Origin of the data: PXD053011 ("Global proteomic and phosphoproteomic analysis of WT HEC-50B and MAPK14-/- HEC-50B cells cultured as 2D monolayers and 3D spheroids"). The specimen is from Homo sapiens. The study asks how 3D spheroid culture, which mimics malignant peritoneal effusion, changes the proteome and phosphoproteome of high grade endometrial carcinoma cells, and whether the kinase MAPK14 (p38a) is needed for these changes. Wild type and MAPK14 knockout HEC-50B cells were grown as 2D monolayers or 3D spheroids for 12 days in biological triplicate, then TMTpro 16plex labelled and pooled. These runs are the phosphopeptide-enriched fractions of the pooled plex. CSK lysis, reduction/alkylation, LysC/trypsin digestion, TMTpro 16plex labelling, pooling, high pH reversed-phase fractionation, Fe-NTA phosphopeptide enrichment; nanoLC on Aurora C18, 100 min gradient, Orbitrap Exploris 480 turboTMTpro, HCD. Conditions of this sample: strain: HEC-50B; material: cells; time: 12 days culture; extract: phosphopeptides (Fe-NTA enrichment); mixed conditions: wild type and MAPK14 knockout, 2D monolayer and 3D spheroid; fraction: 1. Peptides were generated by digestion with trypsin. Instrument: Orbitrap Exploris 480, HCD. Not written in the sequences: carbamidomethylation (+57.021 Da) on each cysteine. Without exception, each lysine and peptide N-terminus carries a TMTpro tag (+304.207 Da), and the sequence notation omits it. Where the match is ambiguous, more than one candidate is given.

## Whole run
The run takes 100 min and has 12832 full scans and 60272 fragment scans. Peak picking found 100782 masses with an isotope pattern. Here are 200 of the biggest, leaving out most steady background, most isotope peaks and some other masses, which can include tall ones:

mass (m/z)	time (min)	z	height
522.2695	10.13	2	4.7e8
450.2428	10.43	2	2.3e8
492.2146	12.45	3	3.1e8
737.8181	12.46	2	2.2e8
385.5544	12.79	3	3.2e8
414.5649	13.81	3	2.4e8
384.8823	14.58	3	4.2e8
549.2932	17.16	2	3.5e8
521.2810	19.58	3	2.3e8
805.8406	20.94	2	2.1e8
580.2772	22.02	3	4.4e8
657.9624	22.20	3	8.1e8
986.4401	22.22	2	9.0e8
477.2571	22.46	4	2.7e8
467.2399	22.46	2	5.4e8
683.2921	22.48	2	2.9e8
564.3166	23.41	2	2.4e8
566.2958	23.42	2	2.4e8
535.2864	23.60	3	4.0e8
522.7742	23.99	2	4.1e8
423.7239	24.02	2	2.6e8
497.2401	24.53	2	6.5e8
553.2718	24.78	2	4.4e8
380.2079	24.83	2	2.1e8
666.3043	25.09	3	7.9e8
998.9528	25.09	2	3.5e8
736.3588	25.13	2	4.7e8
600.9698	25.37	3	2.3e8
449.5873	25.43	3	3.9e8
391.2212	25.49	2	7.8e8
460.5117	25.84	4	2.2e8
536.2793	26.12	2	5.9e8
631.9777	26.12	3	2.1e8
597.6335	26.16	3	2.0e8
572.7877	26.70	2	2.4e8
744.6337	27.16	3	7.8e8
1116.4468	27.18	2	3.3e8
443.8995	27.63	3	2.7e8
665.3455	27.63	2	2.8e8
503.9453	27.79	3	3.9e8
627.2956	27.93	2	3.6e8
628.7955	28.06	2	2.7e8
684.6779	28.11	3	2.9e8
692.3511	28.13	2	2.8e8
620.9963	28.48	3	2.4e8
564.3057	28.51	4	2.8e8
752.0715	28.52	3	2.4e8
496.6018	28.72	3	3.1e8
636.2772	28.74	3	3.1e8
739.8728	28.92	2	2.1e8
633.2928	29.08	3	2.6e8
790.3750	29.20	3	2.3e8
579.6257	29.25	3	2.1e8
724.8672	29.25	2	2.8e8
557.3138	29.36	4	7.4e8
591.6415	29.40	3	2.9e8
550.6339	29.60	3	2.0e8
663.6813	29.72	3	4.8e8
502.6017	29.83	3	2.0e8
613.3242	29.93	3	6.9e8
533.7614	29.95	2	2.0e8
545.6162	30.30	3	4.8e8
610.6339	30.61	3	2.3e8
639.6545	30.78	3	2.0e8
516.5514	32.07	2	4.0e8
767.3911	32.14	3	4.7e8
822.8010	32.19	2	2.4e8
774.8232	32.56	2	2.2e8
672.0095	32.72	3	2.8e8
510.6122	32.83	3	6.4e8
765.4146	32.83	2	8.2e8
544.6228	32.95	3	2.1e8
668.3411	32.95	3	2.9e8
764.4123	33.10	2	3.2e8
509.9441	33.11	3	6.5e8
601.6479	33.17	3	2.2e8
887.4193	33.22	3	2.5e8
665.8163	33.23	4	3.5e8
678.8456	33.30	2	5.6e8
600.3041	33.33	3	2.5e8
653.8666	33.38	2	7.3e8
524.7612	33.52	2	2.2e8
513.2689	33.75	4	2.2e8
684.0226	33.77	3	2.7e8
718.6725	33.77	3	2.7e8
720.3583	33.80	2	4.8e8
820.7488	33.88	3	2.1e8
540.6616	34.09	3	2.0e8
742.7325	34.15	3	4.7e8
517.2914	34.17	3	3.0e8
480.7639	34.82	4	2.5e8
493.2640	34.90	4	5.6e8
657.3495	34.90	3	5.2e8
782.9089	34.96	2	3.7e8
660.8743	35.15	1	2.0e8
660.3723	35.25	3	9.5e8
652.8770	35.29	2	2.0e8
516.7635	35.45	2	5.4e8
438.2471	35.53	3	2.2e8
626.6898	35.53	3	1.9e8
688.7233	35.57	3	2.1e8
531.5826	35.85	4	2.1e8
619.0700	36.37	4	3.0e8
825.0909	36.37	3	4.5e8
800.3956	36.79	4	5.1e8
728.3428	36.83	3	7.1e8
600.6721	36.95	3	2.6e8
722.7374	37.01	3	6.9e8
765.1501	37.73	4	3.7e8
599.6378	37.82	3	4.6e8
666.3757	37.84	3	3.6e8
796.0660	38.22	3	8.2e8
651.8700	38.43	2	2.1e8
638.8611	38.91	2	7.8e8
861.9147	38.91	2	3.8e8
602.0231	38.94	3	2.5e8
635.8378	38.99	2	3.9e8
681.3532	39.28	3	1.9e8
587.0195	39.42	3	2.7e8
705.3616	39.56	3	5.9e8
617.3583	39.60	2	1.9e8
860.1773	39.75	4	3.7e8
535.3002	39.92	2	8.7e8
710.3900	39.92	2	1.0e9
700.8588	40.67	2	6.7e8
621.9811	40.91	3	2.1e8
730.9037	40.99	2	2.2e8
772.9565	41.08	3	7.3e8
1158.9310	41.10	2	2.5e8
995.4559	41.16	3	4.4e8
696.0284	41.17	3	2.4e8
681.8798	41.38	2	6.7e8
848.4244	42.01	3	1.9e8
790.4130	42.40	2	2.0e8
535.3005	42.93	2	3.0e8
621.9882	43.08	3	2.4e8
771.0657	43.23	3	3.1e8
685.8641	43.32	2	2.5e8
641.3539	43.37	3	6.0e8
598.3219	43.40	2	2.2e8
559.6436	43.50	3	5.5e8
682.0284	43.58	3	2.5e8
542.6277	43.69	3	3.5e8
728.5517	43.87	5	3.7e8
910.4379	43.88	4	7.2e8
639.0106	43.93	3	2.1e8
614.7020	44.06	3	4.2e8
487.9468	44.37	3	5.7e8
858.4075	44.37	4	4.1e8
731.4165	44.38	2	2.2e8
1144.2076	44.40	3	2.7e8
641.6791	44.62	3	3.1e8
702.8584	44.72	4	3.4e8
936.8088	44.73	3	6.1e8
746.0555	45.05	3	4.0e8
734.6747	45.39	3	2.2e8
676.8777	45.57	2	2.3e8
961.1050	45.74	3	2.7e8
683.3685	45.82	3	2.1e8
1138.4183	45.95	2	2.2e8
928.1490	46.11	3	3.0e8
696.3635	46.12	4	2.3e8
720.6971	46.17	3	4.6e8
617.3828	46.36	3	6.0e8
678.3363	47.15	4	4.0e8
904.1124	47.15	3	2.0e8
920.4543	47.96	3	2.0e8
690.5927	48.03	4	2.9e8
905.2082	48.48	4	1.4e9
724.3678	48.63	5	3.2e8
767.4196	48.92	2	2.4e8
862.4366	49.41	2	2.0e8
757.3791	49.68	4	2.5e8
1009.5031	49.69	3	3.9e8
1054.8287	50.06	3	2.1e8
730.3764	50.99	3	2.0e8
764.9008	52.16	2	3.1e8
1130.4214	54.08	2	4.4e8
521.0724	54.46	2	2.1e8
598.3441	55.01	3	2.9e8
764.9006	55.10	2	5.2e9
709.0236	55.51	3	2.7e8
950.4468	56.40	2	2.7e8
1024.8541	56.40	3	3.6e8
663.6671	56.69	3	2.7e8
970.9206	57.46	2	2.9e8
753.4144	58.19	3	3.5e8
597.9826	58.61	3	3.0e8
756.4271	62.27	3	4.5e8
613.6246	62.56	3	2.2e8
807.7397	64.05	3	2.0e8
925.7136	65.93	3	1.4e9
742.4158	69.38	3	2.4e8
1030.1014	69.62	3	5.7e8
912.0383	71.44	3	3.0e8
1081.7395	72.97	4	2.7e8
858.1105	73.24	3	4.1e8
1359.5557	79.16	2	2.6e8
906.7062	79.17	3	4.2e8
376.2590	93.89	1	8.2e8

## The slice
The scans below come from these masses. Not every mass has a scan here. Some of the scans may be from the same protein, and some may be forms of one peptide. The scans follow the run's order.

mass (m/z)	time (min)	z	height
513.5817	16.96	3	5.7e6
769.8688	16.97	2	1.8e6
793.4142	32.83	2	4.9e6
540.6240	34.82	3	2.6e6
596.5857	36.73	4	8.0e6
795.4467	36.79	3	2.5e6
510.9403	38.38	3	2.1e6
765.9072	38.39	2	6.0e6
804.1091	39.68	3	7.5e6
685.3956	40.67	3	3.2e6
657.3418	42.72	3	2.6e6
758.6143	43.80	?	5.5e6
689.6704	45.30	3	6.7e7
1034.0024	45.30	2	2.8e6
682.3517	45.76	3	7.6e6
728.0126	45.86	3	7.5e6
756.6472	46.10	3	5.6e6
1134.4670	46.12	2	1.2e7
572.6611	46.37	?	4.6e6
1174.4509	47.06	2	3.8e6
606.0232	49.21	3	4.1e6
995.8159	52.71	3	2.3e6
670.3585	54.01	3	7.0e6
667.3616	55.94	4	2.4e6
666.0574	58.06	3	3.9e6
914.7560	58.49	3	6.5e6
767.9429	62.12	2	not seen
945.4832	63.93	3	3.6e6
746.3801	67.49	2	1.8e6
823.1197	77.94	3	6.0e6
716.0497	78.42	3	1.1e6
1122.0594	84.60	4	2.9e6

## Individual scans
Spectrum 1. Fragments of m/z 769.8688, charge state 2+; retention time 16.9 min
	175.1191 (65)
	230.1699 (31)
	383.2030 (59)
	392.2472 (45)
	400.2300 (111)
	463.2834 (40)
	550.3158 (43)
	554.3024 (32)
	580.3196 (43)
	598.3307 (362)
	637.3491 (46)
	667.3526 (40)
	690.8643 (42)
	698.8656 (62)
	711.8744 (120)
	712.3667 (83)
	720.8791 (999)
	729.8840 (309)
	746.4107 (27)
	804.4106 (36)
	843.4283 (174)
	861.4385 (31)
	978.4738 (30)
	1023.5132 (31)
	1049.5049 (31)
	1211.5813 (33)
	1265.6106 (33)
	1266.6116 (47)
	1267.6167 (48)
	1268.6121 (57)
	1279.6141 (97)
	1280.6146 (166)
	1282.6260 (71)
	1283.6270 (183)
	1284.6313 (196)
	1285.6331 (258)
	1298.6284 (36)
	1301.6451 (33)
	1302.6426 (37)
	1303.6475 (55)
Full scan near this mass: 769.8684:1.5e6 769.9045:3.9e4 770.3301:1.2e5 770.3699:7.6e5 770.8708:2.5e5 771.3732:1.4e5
Sequence: SASSHS(+79.97)PTPQR
ID confidence: probable
Next best: SASSHSPT(+79.97)PQR - outside chance
Too few site-determining ions to place the modification firmly.
Peak annotations (top candidate): 175.1191 y1, 383.2030 y3-NH3, 392.2472 b1, 400.2300 y3, 463.2834 b2, 550.3158 b3, 580.3196 y5-H2O, 598.3307 y5, 637.3491 b4, 667.3526 y6-H3PO4, 720.8791 p-H3PO4²⁺, 804.4106 y7-H3PO4, 843.4283 b6-H3PO4, 978.4738 y9-H3PO4, 1049.5049 y10-H3PO4

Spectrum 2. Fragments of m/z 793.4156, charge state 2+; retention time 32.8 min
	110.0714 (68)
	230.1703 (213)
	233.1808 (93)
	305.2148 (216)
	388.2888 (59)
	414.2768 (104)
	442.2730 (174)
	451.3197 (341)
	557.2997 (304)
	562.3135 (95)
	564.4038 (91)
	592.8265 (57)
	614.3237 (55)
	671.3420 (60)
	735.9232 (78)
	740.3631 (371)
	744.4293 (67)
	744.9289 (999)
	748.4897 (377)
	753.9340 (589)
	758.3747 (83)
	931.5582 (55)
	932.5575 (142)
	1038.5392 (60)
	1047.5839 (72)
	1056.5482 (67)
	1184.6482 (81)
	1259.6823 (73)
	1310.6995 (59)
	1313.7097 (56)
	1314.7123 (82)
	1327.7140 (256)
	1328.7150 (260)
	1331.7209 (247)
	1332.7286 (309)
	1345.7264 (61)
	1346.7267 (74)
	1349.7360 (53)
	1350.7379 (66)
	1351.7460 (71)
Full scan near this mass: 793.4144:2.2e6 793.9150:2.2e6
Sequence: HDGGS(+79.97)PSIK
ID confidence: probable
Peak annotations: 110.0714 imm. H, 305.2148 tag ion, 414.2768 a1, 442.2730 b1, 451.3197 y1, 557.2997 b2, 564.4038 y2, 614.3237 b3, 671.3420 b4, 740.3631 b5-H3PO4, 744.4293 p-H3PO4²⁺, 748.4897 y4, 931.5582 y7-H3PO4

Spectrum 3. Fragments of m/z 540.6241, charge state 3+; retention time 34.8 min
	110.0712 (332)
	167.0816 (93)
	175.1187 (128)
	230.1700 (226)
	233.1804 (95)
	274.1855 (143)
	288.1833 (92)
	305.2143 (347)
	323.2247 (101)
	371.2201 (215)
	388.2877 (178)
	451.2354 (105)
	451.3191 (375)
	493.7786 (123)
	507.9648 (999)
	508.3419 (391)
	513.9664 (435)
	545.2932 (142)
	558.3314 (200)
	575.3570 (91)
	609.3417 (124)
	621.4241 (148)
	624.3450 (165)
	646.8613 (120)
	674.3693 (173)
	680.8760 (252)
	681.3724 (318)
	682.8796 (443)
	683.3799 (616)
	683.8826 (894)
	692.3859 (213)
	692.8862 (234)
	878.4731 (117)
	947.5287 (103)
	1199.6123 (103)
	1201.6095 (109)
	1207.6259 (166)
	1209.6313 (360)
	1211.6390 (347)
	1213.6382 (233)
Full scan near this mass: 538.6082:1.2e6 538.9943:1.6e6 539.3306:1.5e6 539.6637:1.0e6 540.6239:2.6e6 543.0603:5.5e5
Sequence: RNPS(+79.97)CLGK
ID confidence: secure
Peak annotations: 288.1833 b2²⁺, 305.2143 tag ion, 371.2201 b4-H3PO4²⁺, 451.2354 b5-H3PO4²⁺, 451.3191 y1, 507.9648 p-H3PO4³⁺, 508.3419 y2, 558.3314 b2-NH3, 575.3570 b2, 621.4241 y3, 947.5287 y6-H3PO4

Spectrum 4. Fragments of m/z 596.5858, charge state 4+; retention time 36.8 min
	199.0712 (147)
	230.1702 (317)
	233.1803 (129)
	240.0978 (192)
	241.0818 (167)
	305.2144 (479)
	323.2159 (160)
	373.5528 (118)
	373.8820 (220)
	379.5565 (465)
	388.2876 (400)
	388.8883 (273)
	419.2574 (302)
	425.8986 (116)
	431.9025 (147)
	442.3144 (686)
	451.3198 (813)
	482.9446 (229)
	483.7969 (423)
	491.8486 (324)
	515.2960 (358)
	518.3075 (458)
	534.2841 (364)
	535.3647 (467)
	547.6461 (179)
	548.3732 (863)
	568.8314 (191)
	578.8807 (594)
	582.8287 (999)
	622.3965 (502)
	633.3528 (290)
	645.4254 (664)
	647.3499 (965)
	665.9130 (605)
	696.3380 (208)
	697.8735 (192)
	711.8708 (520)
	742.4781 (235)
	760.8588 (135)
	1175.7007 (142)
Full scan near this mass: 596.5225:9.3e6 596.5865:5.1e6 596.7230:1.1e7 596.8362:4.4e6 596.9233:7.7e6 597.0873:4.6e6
Sequence: RES(+79.97)KPEEPPPPK
ID confidence: probable
Peak annotations: 305.2144 tag ion, 323.2159 y3²⁺, 451.3198 y1, 548.3732 y2, 645.4254 y3, 742.4781 y4

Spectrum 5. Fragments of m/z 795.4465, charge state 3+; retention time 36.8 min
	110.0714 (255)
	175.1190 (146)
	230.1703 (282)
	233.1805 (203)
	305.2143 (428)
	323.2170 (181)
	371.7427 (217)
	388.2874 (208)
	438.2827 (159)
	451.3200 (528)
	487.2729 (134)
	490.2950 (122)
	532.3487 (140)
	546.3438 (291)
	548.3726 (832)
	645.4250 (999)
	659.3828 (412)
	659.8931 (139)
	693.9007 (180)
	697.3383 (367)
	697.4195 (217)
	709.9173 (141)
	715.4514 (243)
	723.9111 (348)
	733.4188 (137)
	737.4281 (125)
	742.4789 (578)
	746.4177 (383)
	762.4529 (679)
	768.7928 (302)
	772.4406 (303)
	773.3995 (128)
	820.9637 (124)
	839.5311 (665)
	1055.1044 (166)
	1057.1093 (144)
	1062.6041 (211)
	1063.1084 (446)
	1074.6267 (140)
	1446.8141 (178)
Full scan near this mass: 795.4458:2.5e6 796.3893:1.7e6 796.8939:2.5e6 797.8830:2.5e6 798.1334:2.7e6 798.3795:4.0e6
Sequence: RES(+79.97)KPEEPPPPK with an M+1 precursor
ID confidence: secure
Peak annotations: 305.2143 tag ion, 323.2170 y3²⁺, 371.7427 y4²⁺, 451.3200 y1, 546.3438 b4-H3PO4²⁺, 548.3726 y2, 645.4250 y3, 659.3828 b3-H3PO4, 723.9111 b7-H3PO4²⁺, 742.4789 y4, 762.4529 p-H3PO4³⁺, 772.4406 b8-H3PO4²⁺, 820.9637 b9-H3PO4²⁺, 839.5311 y5, 1446.8141 b7-H3PO4

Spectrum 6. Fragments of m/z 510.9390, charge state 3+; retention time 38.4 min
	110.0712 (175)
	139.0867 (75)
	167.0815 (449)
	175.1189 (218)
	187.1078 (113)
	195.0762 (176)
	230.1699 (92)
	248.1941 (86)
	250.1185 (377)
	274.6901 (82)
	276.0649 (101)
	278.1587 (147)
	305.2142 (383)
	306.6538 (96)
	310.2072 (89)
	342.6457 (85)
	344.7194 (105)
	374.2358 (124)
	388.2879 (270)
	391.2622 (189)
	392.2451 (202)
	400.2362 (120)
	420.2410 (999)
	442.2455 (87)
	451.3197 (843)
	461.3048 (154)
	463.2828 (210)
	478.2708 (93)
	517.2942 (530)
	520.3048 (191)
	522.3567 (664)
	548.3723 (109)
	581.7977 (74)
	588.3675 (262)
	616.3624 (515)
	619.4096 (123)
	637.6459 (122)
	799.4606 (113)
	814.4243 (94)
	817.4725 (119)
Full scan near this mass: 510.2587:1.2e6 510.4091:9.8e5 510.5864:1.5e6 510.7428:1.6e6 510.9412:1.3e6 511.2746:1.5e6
Sequence: DPVES(+79.97)PAK
ID confidence: secure
Peak annotations: 305.2142 tag ion, 310.2072 y3²⁺, 344.7194 y4-H3PO4²⁺, 392.2451 a1, 420.2410 b1, 451.3197 y1, 517.2942 b2, 522.3567 y2, 588.3675 a3, 616.3624 b3, 619.4096 y3, 814.4243 b5-H3PO4, 817.4725 y5-H3PO4

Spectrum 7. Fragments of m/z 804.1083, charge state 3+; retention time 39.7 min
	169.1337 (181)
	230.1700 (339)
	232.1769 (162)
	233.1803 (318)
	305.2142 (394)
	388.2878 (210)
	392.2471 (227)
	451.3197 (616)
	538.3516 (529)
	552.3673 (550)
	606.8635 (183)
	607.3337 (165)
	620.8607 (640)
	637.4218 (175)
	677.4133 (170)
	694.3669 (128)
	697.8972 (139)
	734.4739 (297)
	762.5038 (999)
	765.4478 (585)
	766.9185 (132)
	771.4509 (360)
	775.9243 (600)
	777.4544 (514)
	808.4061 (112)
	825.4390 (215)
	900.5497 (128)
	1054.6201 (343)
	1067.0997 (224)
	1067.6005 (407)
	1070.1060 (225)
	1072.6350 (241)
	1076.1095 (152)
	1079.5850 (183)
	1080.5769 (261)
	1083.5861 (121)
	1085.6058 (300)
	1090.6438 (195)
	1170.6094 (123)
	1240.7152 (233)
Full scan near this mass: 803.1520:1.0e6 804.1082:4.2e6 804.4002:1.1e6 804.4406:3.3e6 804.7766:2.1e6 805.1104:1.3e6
Sequence: SSQSGGKPGSS(+79.97)PITK
ID confidence: probable
Next best: SSQSGGKPGS(+79.97)SPITK - outside chance
Too few site-determining ions to place the modification firmly.
Peak annotations (top candidate): 305.2142 tag ion, 392.2471 b1, 451.3197 y1, 552.3673 y2, 607.3337 b3, 620.8607 b7²⁺, 694.3669 b4, 697.8972 b9²⁺, 762.5038 y4, 771.4509 p-H3PO4³⁺, 775.9243 b11-H3PO4²⁺, 808.4061 b6, 1072.6350 y8-H3PO4, 1170.6094 y8, 1240.7152 b7

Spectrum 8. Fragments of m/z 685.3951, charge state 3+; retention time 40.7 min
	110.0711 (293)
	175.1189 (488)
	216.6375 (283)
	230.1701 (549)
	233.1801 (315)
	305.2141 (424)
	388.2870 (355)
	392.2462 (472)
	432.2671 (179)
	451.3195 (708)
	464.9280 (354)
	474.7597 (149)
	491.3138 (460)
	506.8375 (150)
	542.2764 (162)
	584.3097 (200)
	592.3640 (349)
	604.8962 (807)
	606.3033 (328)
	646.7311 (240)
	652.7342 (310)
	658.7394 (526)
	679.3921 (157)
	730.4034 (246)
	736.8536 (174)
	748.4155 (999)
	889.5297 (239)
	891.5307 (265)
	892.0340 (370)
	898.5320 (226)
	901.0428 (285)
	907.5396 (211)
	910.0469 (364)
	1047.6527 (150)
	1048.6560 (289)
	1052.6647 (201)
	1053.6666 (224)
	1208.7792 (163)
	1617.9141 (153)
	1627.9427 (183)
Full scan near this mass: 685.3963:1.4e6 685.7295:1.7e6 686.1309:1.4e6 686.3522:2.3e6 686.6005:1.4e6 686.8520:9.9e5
Sequence: SVTSS(+79.97)PVEKK
ID confidence: secure
Peak annotations: 305.2141 tag ion, 392.2462 b1, 451.3195 y1, 491.3138 b2, 506.8375 y3²⁺, 592.3640 b3, 604.8962 y5²⁺, 652.7342 p-H3PO4³⁺, 679.3921 b4, 748.4155 b5-H3PO4, 1208.7792 y5

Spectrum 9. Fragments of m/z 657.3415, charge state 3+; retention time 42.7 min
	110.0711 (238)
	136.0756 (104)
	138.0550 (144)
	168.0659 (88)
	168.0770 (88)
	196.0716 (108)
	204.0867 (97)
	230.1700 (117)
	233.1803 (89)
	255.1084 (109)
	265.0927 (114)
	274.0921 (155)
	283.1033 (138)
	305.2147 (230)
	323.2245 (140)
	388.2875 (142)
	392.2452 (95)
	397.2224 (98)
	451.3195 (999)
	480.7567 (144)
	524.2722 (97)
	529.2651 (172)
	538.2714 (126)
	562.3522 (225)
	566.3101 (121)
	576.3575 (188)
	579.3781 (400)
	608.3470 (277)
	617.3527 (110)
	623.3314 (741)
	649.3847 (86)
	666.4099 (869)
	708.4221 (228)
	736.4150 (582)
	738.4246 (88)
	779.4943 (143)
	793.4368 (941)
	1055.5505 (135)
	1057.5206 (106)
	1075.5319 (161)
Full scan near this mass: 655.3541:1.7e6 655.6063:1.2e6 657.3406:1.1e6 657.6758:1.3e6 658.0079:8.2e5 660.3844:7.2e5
Sequence: SSSGLGSS(+79.97)GSLSQK
ID confidence: uncertain
Next best: SSSGLGSSGS(+79.97)LSQK - outside chance; SSSGLGS(+79.97)SGSLSQK - outside chance
Too few site-determining ions to place the modification firmly.
Peak annotations (top candidate): 305.2147 tag ion, 392.2452 b1, 451.3195 y1, 562.3522 y2-NH3, 566.3101 b3, 579.3781 y2, 623.3314 b4, 649.3847 y3-NH3, 666.4099 y3, 708.4221 a5, 736.4150 b5, 779.4943 y4, 793.4368 b6

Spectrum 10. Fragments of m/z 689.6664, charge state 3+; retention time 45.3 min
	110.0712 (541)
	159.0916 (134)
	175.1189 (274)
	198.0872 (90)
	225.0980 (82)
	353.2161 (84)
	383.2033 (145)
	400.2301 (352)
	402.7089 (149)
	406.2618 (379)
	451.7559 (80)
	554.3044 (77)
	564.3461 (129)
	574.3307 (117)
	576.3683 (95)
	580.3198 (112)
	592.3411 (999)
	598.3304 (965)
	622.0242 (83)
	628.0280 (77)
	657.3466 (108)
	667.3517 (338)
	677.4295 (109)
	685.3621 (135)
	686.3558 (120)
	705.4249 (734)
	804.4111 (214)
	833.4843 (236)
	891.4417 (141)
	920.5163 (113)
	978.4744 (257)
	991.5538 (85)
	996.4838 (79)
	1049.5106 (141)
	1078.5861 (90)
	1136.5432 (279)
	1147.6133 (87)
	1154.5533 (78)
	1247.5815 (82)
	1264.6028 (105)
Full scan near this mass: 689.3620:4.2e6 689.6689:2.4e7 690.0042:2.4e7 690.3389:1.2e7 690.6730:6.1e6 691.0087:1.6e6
Relative to scan 1, this peptide measures about 528.25 Da heavier. Recurring here: that scan's y1, y3 and y5. Shifted by that mass: that scan's b1 to 920.5163 (b5 here), b2 to 991.5538 (b6 here), b3 to 1078.5861 (b7 here).
Sequence: TWLQSASSHS(+79.97)PTPQR
ID confidence: probable
Peak annotations: 110.0712 imm. H, 159.0916 imm. W, 175.1189 y1, 225.0980 internal SH, 383.2033 y3-NH3, 400.2301 y3, 402.7089 y7-H3PO4²⁺, 406.2618 b1, 564.3461 a2, 574.3307 b2-H2O, 580.3198 y5-H2O, 592.3411 b2, 598.3304 y5, 667.3517 y6-H3PO4, 677.4295 a3, 686.3558 b10-H3PO4²⁺, 705.4249 b3, 804.4111 y7-H3PO4, 833.4843 b4, 891.4417 y8-H3PO4, 920.5163 b5, 978.4744 y9-H3PO4, 991.5538 b6, 1049.5106 y10-H3PO4, 1078.5861 b7, 1136.5432 y11-H3PO4, 1147.6133 b8-H2O, 1264.6028 y12-H3PO4

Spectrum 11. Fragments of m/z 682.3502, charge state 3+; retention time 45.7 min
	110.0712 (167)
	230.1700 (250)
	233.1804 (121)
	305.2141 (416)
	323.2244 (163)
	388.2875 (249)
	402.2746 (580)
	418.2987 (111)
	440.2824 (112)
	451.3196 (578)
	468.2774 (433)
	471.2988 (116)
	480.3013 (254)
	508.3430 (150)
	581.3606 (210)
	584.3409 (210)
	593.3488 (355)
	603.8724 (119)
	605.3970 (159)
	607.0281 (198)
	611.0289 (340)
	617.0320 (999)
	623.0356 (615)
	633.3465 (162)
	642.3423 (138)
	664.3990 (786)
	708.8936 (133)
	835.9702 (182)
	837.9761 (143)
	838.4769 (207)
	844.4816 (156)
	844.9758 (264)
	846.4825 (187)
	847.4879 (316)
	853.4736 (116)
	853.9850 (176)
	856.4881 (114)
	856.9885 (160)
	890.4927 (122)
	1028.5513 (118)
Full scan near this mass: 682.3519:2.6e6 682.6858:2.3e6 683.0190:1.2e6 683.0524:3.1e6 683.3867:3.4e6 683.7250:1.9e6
Sequence: YIT(+79.97)PESS(+79.97)PVRK
ID confidence: probable
Next best: YIT(+79.97)PES(+79.97)SPVRK - outside chance
Too few site-determining ions to place the modification firmly.
Peak annotations (top candidate): 305.2141 tag ion, 402.2746 y4²⁺, 440.2824 a1, 451.3196 y1, 468.2774 b1, 480.3013 y6-H3PO4²⁺, 581.3606 b2, 593.3488 y8-H3PO4²⁺, 642.3423 y8²⁺, 664.3990 b3-H3PO4, 890.4927 b5-H3PO4

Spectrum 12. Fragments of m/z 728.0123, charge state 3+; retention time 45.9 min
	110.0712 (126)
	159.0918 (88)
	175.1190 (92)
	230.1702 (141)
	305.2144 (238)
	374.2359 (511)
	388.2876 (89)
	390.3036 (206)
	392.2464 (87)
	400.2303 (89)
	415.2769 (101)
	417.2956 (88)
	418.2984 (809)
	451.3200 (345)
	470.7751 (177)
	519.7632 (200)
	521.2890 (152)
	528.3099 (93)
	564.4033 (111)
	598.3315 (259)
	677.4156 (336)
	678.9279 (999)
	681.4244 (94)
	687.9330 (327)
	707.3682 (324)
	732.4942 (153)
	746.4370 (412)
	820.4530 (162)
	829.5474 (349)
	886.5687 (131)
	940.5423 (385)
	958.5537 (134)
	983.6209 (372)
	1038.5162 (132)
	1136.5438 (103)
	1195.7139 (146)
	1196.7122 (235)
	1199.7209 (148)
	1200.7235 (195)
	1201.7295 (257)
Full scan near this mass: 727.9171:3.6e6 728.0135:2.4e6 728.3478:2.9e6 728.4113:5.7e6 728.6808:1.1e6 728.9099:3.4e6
Against scan 10, the neutral mass is about 115.04 Da heavier. Recurring here: scan 10's y1, y3 and y5. Moved by the same mass: scan 10's b1 to 521.2890 (b2 here), b2 to 707.3682 (b3 here), b3 to 820.4530 (b4 here).
Sequence: DTWLQSASSHS(+79.97)PTPQR
ID confidence: uncertain
Next best: DTWLQSASS(+79.97)HSPTPQR - outside chance; DTWLQSAS(+79.97)SHSPTPQR - outside chance
Too few site-determining ions to place the modification firmly.
Peak annotations (top candidate): 110.0712 imm. H, 159.0918 imm. W, 175.1190 y1, 305.2144 tag ion, 392.2464 a1, 400.2303 y3, 521.2890 b2, 598.3315 y5, 707.3682 b3, 820.4530 b4, 1136.5438 y11-H3PO4

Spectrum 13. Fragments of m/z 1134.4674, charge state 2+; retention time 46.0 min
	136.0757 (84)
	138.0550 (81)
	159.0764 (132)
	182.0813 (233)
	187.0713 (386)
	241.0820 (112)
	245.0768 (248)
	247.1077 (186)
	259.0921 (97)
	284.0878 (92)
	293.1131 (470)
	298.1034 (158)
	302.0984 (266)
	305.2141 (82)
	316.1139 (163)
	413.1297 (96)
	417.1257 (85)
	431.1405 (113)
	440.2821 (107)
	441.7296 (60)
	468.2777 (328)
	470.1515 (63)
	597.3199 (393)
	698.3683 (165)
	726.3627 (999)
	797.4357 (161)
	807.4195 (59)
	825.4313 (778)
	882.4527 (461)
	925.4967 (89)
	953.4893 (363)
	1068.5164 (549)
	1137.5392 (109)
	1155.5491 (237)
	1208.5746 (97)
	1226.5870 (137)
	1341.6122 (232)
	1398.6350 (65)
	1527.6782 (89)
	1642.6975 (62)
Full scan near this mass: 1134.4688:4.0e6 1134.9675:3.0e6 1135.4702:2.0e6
Sequence: YEEVGADSADGEDEGEEY
ID confidence: secure
Peak annotations: 136.0757 imm. Y, 159.0764 internal SA, 182.0813 y1, 187.0713 internal AD, 241.0820 internal EE-H2O, 245.0768 internal ED, 259.0921 internal EE, 284.0878 internal DGE-H2O, 293.1131 y2-H2O, 298.1034 internal EGE-H2O, 302.0984 internal DGE, 305.2141 tag ion, 316.1139 internal EGE, 417.1257 internal DGED, 431.1405 internal GEDE, 440.2821 a1, 468.2777 b1, 597.3199 b2, 698.3683 a3, 726.3627 b3, 797.4357 a4, 807.4195 b4-H2O, 825.4313 b4, 882.4527 b5, 925.4967 a6, 953.4893 b6, 1068.5164 b7, 1137.5392 b8-H2O, 1155.5491 b8, 1208.5746 b9-H2O, 1226.5870 b9, 1341.6122 b10, 1398.6350 b11, 1527.6782 b12, 1642.6975 b13

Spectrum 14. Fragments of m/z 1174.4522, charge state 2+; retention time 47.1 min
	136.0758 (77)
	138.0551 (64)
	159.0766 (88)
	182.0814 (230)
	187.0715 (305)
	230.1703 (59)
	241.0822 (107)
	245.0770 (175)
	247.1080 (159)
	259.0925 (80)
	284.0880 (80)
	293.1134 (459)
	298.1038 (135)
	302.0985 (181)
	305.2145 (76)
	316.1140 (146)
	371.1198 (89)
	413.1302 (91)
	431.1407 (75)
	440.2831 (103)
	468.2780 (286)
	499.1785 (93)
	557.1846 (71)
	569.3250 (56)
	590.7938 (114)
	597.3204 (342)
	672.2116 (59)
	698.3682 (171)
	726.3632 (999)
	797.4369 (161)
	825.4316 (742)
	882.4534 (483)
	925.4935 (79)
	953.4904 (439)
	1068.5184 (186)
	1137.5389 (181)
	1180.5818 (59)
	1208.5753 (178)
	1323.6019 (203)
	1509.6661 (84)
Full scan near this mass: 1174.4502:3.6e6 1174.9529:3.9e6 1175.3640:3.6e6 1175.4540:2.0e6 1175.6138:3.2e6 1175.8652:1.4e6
Compared with scan 13, the neutral mass is about 79.97 Da heavier. Recurring here: that scan's b1, b2, b3, b4, b5, b6, b7 and y1.
Sequence: YEEVGADS(+79.97)ADGEDEGEEY
ID confidence: secure
Peak annotations: 136.0758 imm. Y, 159.0766 internal AD-CO, 182.0814 y1, 187.0715 internal AD, 241.0822 internal EE-H2O, 245.0770 internal ED, 259.0925 internal EE, 284.0880 internal DGE-H2O, 293.1134 y2-H2O, 298.1038 internal EGE-H2O, 302.0985 internal DGE, 305.2145 tag ion, 316.1140 internal EGE, 431.1407 internal GEDE, 440.2831 a1, 468.2780 b1, 569.3250 a2, 597.3204 b2, 698.3682 a3, 726.3632 b3, 797.4369 a4, 825.4316 b4, 882.4534 b5, 925.4935 a6, 953.4904 b6, 1068.5184 b7, 1137.5389 b8-H3PO4, 1208.5753 b9-H3PO4, 1323.6019 b10-H3PO4, 1509.6661 b12-H3PO4

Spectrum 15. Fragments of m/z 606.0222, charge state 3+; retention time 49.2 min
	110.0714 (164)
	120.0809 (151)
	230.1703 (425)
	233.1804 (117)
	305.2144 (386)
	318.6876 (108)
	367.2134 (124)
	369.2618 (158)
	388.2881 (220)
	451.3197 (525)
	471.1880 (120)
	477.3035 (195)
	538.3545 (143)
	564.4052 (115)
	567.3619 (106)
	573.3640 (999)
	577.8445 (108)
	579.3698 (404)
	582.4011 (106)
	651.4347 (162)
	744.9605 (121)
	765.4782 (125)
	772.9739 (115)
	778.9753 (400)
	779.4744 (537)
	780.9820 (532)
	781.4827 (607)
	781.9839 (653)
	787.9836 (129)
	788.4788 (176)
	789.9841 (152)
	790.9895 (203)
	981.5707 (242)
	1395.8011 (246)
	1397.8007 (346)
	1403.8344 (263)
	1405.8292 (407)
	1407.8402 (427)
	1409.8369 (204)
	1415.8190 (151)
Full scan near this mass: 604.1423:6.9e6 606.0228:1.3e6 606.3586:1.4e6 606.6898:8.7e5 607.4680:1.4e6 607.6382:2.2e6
Sequence: KFS(+79.97)NSLK
ID confidence: probable
Peak annotations: 120.0809 imm. F, 305.2144 tag ion, 369.2618 b1²⁺, 451.3197 y1, 477.3035 b3-H3PO4²⁺, 564.4052 y2, 573.3640 p-H3PO4³⁺, 577.8445 b5-H3PO4²⁺, 651.4347 y3, 765.4782 y4, 981.5707 y6-H3PO4

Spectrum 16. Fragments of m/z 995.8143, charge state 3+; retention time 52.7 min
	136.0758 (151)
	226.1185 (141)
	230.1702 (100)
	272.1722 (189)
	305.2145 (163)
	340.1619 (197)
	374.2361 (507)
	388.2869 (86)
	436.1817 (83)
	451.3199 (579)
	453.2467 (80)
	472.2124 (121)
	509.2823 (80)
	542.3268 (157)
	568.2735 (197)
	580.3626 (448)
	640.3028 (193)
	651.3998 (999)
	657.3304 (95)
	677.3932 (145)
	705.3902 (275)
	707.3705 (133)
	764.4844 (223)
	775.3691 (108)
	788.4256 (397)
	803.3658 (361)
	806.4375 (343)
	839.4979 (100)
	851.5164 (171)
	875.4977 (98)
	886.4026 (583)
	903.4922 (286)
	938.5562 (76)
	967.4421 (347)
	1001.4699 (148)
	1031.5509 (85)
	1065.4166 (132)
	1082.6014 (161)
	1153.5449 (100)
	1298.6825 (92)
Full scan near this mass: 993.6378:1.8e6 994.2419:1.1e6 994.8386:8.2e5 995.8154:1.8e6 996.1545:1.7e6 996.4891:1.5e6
Sequence: S(+79.97)PAYTPQNLDSESESGSSIAEK
ID confidence: secure
Peak annotations: 136.0758 imm. Y, 226.1185 internal PQ, 305.2145 tag ion, 340.1619 internal PQN, 374.2361 y4-NH3²⁺, 451.3199 y1, 453.2467 internal PQNL, 472.2124 b1, 542.3268 b3-H3PO4, 568.2735 internal PQNLD, 580.3626 y2, 640.3028 b3, 651.3998 y3, 705.3902 b4-H3PO4, 764.4844 y4, 775.3691 a4, 803.3658 b4, 806.4375 b5-H3PO4, 851.5164 y5, 886.4026 b5-H2O, 903.4922 b6-H3PO4, 938.5562 y6, 1001.4699 b6, 1031.5509 b7-H3PO4, 1082.6014 y8, 1298.6825 y10

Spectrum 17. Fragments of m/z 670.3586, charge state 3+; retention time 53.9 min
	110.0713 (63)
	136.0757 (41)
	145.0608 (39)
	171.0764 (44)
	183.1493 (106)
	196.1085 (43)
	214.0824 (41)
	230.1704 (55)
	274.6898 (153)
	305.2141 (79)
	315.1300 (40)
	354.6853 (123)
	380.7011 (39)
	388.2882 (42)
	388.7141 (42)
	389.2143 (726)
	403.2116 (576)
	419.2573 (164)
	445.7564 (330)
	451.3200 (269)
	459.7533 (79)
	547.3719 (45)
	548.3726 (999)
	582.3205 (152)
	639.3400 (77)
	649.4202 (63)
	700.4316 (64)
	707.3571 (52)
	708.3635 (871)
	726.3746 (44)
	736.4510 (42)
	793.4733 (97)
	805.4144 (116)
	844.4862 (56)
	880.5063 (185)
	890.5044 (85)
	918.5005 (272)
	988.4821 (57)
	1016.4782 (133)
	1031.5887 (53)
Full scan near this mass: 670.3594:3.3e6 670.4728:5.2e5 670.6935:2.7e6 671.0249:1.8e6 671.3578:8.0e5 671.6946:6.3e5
Sequence: NYGS(+79.97)PLISGSTPK
ID confidence: secure
Peak annotations: 136.0757 imm. Y, 145.0608 internal SG, 274.6898 y2²⁺, 305.2141 tag ion, 419.2573 b1, 451.3200 y1, 548.3726 y2, 582.3205 b2, 639.3400 b3, 649.4202 y3, 708.3635 b4-H3PO4, 736.4510 y4, 793.4733 y5, 805.4144 b5-H3PO4, 880.5063 y6, 918.5005 b6-H3PO4, 988.4821 a6, 1016.4782 b6, 1031.5887 b7-H3PO4

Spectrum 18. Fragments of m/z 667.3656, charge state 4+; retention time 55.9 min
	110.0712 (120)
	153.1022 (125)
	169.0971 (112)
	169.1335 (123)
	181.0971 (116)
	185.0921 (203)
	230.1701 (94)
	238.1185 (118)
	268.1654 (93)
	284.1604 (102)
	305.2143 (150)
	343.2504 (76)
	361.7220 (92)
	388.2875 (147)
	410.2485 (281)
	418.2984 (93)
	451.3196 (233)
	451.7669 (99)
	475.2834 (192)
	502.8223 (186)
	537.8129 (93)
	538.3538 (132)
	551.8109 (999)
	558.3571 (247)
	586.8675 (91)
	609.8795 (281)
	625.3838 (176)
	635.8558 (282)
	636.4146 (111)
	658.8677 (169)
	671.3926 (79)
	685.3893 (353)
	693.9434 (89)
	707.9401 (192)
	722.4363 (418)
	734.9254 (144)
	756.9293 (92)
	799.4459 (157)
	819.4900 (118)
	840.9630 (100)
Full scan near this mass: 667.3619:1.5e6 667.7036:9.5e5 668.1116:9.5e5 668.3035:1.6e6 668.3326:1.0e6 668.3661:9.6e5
Sequence: LAS(+79.97)PMKPVPGT(+79.97)PPSSK
ID confidence: probable
Peak annotations: 305.2143 tag ion, 361.7220 y4²⁺, 410.2485 y5²⁺, 418.2984 b1, 451.3196 y1, 451.7669 y6-H3PO4²⁺, 538.3538 y2, 558.3571 b3-H3PO4, 609.8795 b6-H3PO4²⁺, 625.3838 y3, 658.8677 b6²⁺, 707.9401 b8-H3PO4²⁺, 722.4363 y4, 756.9293 b8²⁺, 819.4900 y5

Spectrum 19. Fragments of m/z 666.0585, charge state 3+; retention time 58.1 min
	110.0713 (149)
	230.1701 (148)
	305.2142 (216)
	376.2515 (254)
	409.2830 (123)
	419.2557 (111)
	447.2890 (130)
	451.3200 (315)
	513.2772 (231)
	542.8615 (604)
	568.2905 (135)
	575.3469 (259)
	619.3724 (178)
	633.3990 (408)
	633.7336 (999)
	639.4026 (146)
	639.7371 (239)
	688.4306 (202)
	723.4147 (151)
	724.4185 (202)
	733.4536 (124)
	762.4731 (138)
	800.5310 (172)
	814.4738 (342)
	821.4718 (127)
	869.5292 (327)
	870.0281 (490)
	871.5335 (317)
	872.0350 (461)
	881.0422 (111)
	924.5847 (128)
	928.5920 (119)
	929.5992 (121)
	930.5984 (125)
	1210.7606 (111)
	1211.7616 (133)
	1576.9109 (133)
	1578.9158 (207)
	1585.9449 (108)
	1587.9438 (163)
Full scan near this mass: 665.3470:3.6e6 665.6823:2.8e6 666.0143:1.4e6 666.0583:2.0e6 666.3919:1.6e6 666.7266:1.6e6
Sequence: AAGALGS(+79.97)PGLPLRK
ID confidence: secure
Peak annotations: 305.2142 tag ion, 376.2515 b1, 409.2830 y4²⁺, 447.2890 b2, 451.3200 y1, 542.8615 y7²⁺, 575.3469 b4, 633.3990 p-H3PO4³⁺, 688.4306 b5, 800.5310 y4-NH3, 814.4738 b7-H3PO4, 1210.7606 y9-H3PO4, 1211.7616 y9-H3PO4 iso1

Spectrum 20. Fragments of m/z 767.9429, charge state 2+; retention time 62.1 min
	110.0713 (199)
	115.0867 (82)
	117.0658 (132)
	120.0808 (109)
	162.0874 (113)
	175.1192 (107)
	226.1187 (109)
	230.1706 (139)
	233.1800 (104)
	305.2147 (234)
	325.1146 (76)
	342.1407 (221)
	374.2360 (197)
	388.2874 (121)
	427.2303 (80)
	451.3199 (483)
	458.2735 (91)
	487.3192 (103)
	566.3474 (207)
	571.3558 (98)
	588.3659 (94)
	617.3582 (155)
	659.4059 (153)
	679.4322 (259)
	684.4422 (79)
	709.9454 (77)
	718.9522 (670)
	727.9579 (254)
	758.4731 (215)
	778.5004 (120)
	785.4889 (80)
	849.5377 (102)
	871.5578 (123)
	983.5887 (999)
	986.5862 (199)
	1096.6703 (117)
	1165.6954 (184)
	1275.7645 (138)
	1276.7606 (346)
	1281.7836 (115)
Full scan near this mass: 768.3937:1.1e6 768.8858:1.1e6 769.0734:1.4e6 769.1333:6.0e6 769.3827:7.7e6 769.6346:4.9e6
Sequence: S(+79.97)LTAVIDK
ID confidence: secure
Peak annotations: 305.2147 tag ion, 451.3199 y1, 487.3192 b2-H3PO4, 566.3474 y2, 588.3659 b3-H3PO4, 659.4059 b4-H3PO4, 679.4322 y3, 718.9522 p-H3PO4²⁺, 758.4731 b5-H3PO4, 778.5004 y4, 849.5377 y5, 871.5578 b6-H3PO4, 986.5862 b7-H3PO4

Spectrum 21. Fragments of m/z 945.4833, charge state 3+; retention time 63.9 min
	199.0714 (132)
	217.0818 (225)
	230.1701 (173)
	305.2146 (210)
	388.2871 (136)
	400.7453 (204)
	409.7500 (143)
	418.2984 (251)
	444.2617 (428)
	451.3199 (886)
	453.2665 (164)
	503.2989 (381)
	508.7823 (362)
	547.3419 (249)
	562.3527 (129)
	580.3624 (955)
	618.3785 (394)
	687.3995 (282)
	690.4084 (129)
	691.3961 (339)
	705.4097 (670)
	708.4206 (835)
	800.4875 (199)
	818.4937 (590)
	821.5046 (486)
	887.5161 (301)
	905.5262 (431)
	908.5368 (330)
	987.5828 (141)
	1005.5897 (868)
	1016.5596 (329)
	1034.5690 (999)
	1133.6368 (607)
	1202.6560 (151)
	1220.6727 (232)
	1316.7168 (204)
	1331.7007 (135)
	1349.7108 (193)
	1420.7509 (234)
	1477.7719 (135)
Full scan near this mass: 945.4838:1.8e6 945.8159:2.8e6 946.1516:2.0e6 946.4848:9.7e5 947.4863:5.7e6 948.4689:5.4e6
Sequence: IEASLSEVSEAGAS(+79.97)NPSLQEK
ID confidence: secure
Peak annotations: 199.0714 internal SE-H2O, 217.0818 internal SE, 305.2146 tag ion, 418.2984 b1, 451.3199 y1, 503.2989 y6²⁺, 547.3419 b2, 562.3527 y2-H2O, 580.3624 y2, 618.3785 b3, 687.3995 b4-H2O, 690.4084 y3-H2O, 691.3961 y3-NH3, 705.4097 b4, 708.4206 y3, 800.4875 b5-H2O, 818.4937 b5, 821.5046 y4, 887.5161 b6-H2O, 905.5262 b6, 908.5368 y5, 987.5828 y6-H2O, 1005.5897 y6, 1016.5596 b7-H2O, 1034.5690 b7, 1133.6368 b8, 1202.6560 b9-H2O, 1220.6727 b9, 1316.7168 y10-H3PO4, 1331.7007 b10-H2O, 1349.7108 b10, 1420.7509 b11, 1477.7719 b12

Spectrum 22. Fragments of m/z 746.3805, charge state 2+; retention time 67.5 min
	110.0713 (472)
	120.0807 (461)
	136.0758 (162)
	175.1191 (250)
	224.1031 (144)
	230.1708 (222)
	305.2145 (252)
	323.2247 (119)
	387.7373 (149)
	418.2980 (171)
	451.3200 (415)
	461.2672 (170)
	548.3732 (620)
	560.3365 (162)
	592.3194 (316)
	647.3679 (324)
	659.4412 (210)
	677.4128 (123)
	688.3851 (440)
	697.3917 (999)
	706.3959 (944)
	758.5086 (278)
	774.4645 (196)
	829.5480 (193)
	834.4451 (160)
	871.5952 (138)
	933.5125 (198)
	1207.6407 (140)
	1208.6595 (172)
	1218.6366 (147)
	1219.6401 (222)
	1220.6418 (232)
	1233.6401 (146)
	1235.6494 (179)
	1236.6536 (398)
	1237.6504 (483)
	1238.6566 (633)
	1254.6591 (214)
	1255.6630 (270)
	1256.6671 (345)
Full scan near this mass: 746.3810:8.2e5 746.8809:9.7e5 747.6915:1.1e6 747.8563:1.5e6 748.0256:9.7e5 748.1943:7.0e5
Sequence: SS(+79.97)VLENFVGR
ID confidence: uncertain
Next best: S(+79.97)SVLENFVGR - uncertain
Too few site-determining ions to place the modification firmly.
Peak annotations (top candidate): 120.0807 imm. F, 175.1191 y1, 305.2145 tag ion, 461.2672 b2-H3PO4, 560.3365 b3-H3PO4, 592.3194 y5, 697.3917 p-H3PO4²⁺, 834.4451 y7, 933.5125 y8, 1219.6401 b9-H3PO4, 1220.6418 b9-H3PO4 iso1

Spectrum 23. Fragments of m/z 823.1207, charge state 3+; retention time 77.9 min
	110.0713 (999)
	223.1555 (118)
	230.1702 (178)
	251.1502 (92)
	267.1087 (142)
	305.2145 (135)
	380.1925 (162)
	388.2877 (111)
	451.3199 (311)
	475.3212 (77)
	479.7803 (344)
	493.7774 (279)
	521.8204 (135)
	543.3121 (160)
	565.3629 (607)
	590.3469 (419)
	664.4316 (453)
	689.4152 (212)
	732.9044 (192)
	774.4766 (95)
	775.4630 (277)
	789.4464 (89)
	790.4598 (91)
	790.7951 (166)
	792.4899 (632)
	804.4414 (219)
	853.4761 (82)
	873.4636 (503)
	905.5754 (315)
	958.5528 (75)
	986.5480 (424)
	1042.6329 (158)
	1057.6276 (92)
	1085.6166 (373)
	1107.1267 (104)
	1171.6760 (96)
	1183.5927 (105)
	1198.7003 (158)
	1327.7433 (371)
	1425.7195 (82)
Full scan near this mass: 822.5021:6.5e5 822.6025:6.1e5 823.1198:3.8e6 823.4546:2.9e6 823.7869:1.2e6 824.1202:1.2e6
Sequence: GLDVDS(+79.97)LVIEHIQVNK
ID confidence: secure
Peak annotations: 110.0713 imm. H, 223.1555 internal HI-CO, 251.1502 internal HI, 267.1087 internal EH, 305.2145 tag ion, 380.1925 internal IEH, 451.3199 y1, 475.3212 b2, 521.8204 y6²⁺, 565.3629 y2, 590.3469 b3, 664.4316 y3, 689.4152 b4, 732.9044 b11-H3PO4²⁺, 774.4766 y4-H2O, 775.4630 y4-NH3, 789.4464 b12-H3PO4²⁺, 790.4598 p-H3PO4³⁺, 790.7951 p-H3PO4³⁺ iso1, 792.4899 y4, 804.4414 b5, 853.4761 b13-H3PO4²⁺, 873.4636 b6-H3PO4, 905.5754 y5, 986.5480 b7-H3PO4, 1042.6329 y6, 1085.6166 b8-H3PO4, 1171.6760 y7, 1183.5927 b8, 1198.7003 b9-H3PO4, 1327.7433 b10-H3PO4, 1425.7195 b10

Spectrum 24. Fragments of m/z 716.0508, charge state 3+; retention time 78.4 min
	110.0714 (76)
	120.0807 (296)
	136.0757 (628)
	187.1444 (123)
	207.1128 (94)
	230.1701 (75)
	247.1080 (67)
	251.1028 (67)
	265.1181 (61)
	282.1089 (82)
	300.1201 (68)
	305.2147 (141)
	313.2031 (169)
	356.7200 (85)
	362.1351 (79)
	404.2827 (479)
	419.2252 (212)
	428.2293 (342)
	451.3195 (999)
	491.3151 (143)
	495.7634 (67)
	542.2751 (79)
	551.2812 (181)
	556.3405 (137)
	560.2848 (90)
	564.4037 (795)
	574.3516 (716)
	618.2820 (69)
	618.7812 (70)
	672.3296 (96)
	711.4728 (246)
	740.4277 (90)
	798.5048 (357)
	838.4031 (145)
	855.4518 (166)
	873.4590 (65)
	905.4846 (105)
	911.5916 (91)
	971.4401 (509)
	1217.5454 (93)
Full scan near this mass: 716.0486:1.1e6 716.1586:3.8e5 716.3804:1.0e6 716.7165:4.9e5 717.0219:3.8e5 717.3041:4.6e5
Sequence: VST(+79.97)PSDYTLSFLK
ID confidence: secure
Peak annotations: 120.0807 imm. F, 136.0757 imm. Y, 247.1080 internal YT-H2O, 265.1181 internal YT, 282.1089 internal PSD-H2O, 300.1201 internal PSD, 305.2147 tag ion, 404.2827 b1, 451.3195 y1, 491.3151 b2, 564.4037 y2, 574.3516 b3-H3PO4, 672.3296 b3, 711.4728 y3, 798.5048 y4, 838.4031 b5-H2O, 873.4590 b6-H3PO4, 911.5916 y5, 971.4401 b6, 1217.5454 b8-H2O

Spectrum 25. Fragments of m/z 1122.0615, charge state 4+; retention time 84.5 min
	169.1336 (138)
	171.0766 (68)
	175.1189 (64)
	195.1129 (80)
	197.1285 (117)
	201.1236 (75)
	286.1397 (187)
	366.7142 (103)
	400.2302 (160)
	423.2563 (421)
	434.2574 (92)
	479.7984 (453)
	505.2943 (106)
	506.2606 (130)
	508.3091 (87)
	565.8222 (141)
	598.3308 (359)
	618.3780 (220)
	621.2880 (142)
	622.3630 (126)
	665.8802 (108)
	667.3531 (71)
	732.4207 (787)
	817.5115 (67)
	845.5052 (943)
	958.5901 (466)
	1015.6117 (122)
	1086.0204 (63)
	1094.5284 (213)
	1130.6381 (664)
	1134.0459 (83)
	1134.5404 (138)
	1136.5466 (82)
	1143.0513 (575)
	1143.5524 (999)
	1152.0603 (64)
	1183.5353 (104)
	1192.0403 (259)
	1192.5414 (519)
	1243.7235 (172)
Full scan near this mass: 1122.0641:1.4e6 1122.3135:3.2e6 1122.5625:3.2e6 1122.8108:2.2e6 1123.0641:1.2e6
Compared with scan 10, the neutral mass is about 2418.24 Da heavier. The peaks in common include that scan's y1, y3 and y5.
Sequence: EALNIIGDISTSTVSTPVPPPVDDTWLQSASSHS(+79.97)PTPQR
ID confidence: favoured
Peak annotations: 169.1336 internal PV-CO, 175.1189 y1, 195.1129 internal PP, 197.1285 internal PV, 201.1236 internal IS, 286.1397 internal IGD, 400.2302 y3, 434.2574 b1, 505.2943 b2, 506.2606 internal PPPVD, 598.3308 y5, 618.3780 b3, 621.2880 internal PPPVDD, 667.3531 y6-H3PO4, 732.4207 b4, 817.5115 a5, 845.5052 b5, 958.5901 b6, 1015.6117 b7, 1094.5284 y20-H3PO4²⁺, 1130.6381 b8, 1136.5466 y11-H3PO4, 1143.0513 y21-H3PO4²⁺, 1143.5524 y21-H3PO4²⁺ iso1, 1183.5353 y21-NH3²⁺, 1192.0403 y21²⁺, 1192.5414 y21²⁺ iso1, 1243.7235 b9

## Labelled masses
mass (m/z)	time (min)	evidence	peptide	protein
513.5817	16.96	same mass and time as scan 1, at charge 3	SASSHS(+79.97)PTPQR (site uncertain)	DNM2
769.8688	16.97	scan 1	SASSHS(+79.97)PTPQR (site uncertain)	DNM2
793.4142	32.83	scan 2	HDGGS(+79.97)PSIK	MED1
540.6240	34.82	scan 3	RNPS(+79.97)CLGK	MACF1
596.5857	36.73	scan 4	RES(+79.97)KPEEPPPPK	MEN1
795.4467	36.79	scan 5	RES(+79.97)KPEEPPPPK with an M+1 precursor	MEN1
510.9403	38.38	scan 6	DPVES(+79.97)PAK	MARF1
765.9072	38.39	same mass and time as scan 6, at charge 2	DPVES(+79.97)PAK	MARF1
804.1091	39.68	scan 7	SSQSGGKPGSS(+79.97)PITK (site uncertain)	MED1
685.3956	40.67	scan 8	SVTSS(+79.97)PVEKK	MARF1
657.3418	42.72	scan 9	SSSGLGSS(+79.97)GSLSQK (site uncertain)	MED1
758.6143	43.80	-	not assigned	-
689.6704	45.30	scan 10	TWLQSASSHS(+79.97)PTPQR	DNM2
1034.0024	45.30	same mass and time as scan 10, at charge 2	TWLQSASSHS(+79.97)PTPQR	DNM2
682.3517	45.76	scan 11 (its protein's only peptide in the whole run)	YIT(+79.97)PESS(+79.97)PVRK (site uncertain)	TBC1D16 (rests on one peptide)
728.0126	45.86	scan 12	DTWLQSASSHS(+79.97)PTPQR (uncertain)	DNM2, if the peptide is right
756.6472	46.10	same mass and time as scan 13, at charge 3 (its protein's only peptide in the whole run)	YEEVGADSADGEDEGEEY	TUBA1C (rests on one peptide)
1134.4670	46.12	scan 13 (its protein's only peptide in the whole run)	YEEVGADSADGEDEGEEY	TUBA1C (rests on one peptide)
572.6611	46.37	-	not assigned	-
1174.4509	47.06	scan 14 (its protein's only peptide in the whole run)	YEEVGADS(+79.97)ADGEDEGEEY	TUBA1C (rests on one peptide)
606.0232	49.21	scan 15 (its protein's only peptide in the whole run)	KFS(+79.97)NSLK	MLPH (rests on one peptide)
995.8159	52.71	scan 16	S(+79.97)PAYTPQNLDSESESGSSIAEK	MED1
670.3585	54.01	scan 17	NYGS(+79.97)PLISGSTPK	MED1
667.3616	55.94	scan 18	LAS(+79.97)PMKPVPGT(+79.97)PPSSK	MED1
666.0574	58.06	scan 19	AAGALGS(+79.97)PGLPLRK	PPFIA3
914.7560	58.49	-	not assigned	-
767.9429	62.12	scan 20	S(+79.97)LTAVIDK	MED1
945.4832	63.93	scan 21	IEASLSEVSEAGAS(+79.97)NPSLQEK	MACF1
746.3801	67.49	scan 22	SS(+79.97)VLENFVGR (site uncertain)	DNM2 (or a close relative)
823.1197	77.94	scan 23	GLDVDS(+79.97)LVIEHIQVNK	RPL17
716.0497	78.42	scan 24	VST(+79.97)PSDYTLSFLK	MEN1
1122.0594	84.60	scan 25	EALNIIGDISTSTVSTPVPPPVDDTWLQSASSHS(+79.97)PTPQR (uncertain)	DNM2, if the peptide is right

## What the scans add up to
- Scans 1, 10 and 22: 3 peptides of Dynamin-2 (DNM2, P50570). These scans cover residues 45-54 and 755-769 of its 870 residues. 1 of the peptides could also come from a close relative. Scans 12 and 25 may belong here too.
- Scans 2, 7, 9, 16, 17, 18 and 20: 7 peptides of Mediator of RNA polymerase II transcription subunit 1 (MED1, Q15648). These scans cover residues 1146-1160, 1205-1220, 1245-1258, 1302-1309, 1397-1405, 1430-1442 and 1453-1474 of its 1581 residues.
- Scans 3 and 21: 2 peptides of Microtubule-actin cross-linking factor 1, isoforms 6/7 (MACF1, O94854). These scans cover residues 13-20 and 148-168 of its 3515 residues.
- Scans 4, 5 and 24: 2 peptides of Menin (MEN1, O00255). These scans cover residues 485-496 and 592-604 of its 610 residues.
- Scans 6 and 8: 2 peptides of Meiosis regulator and mRNA stability factor 1 (MARF1, Q9Y4F3). These scans cover residues 712-721 and 1714-1721 of its 1742 residues.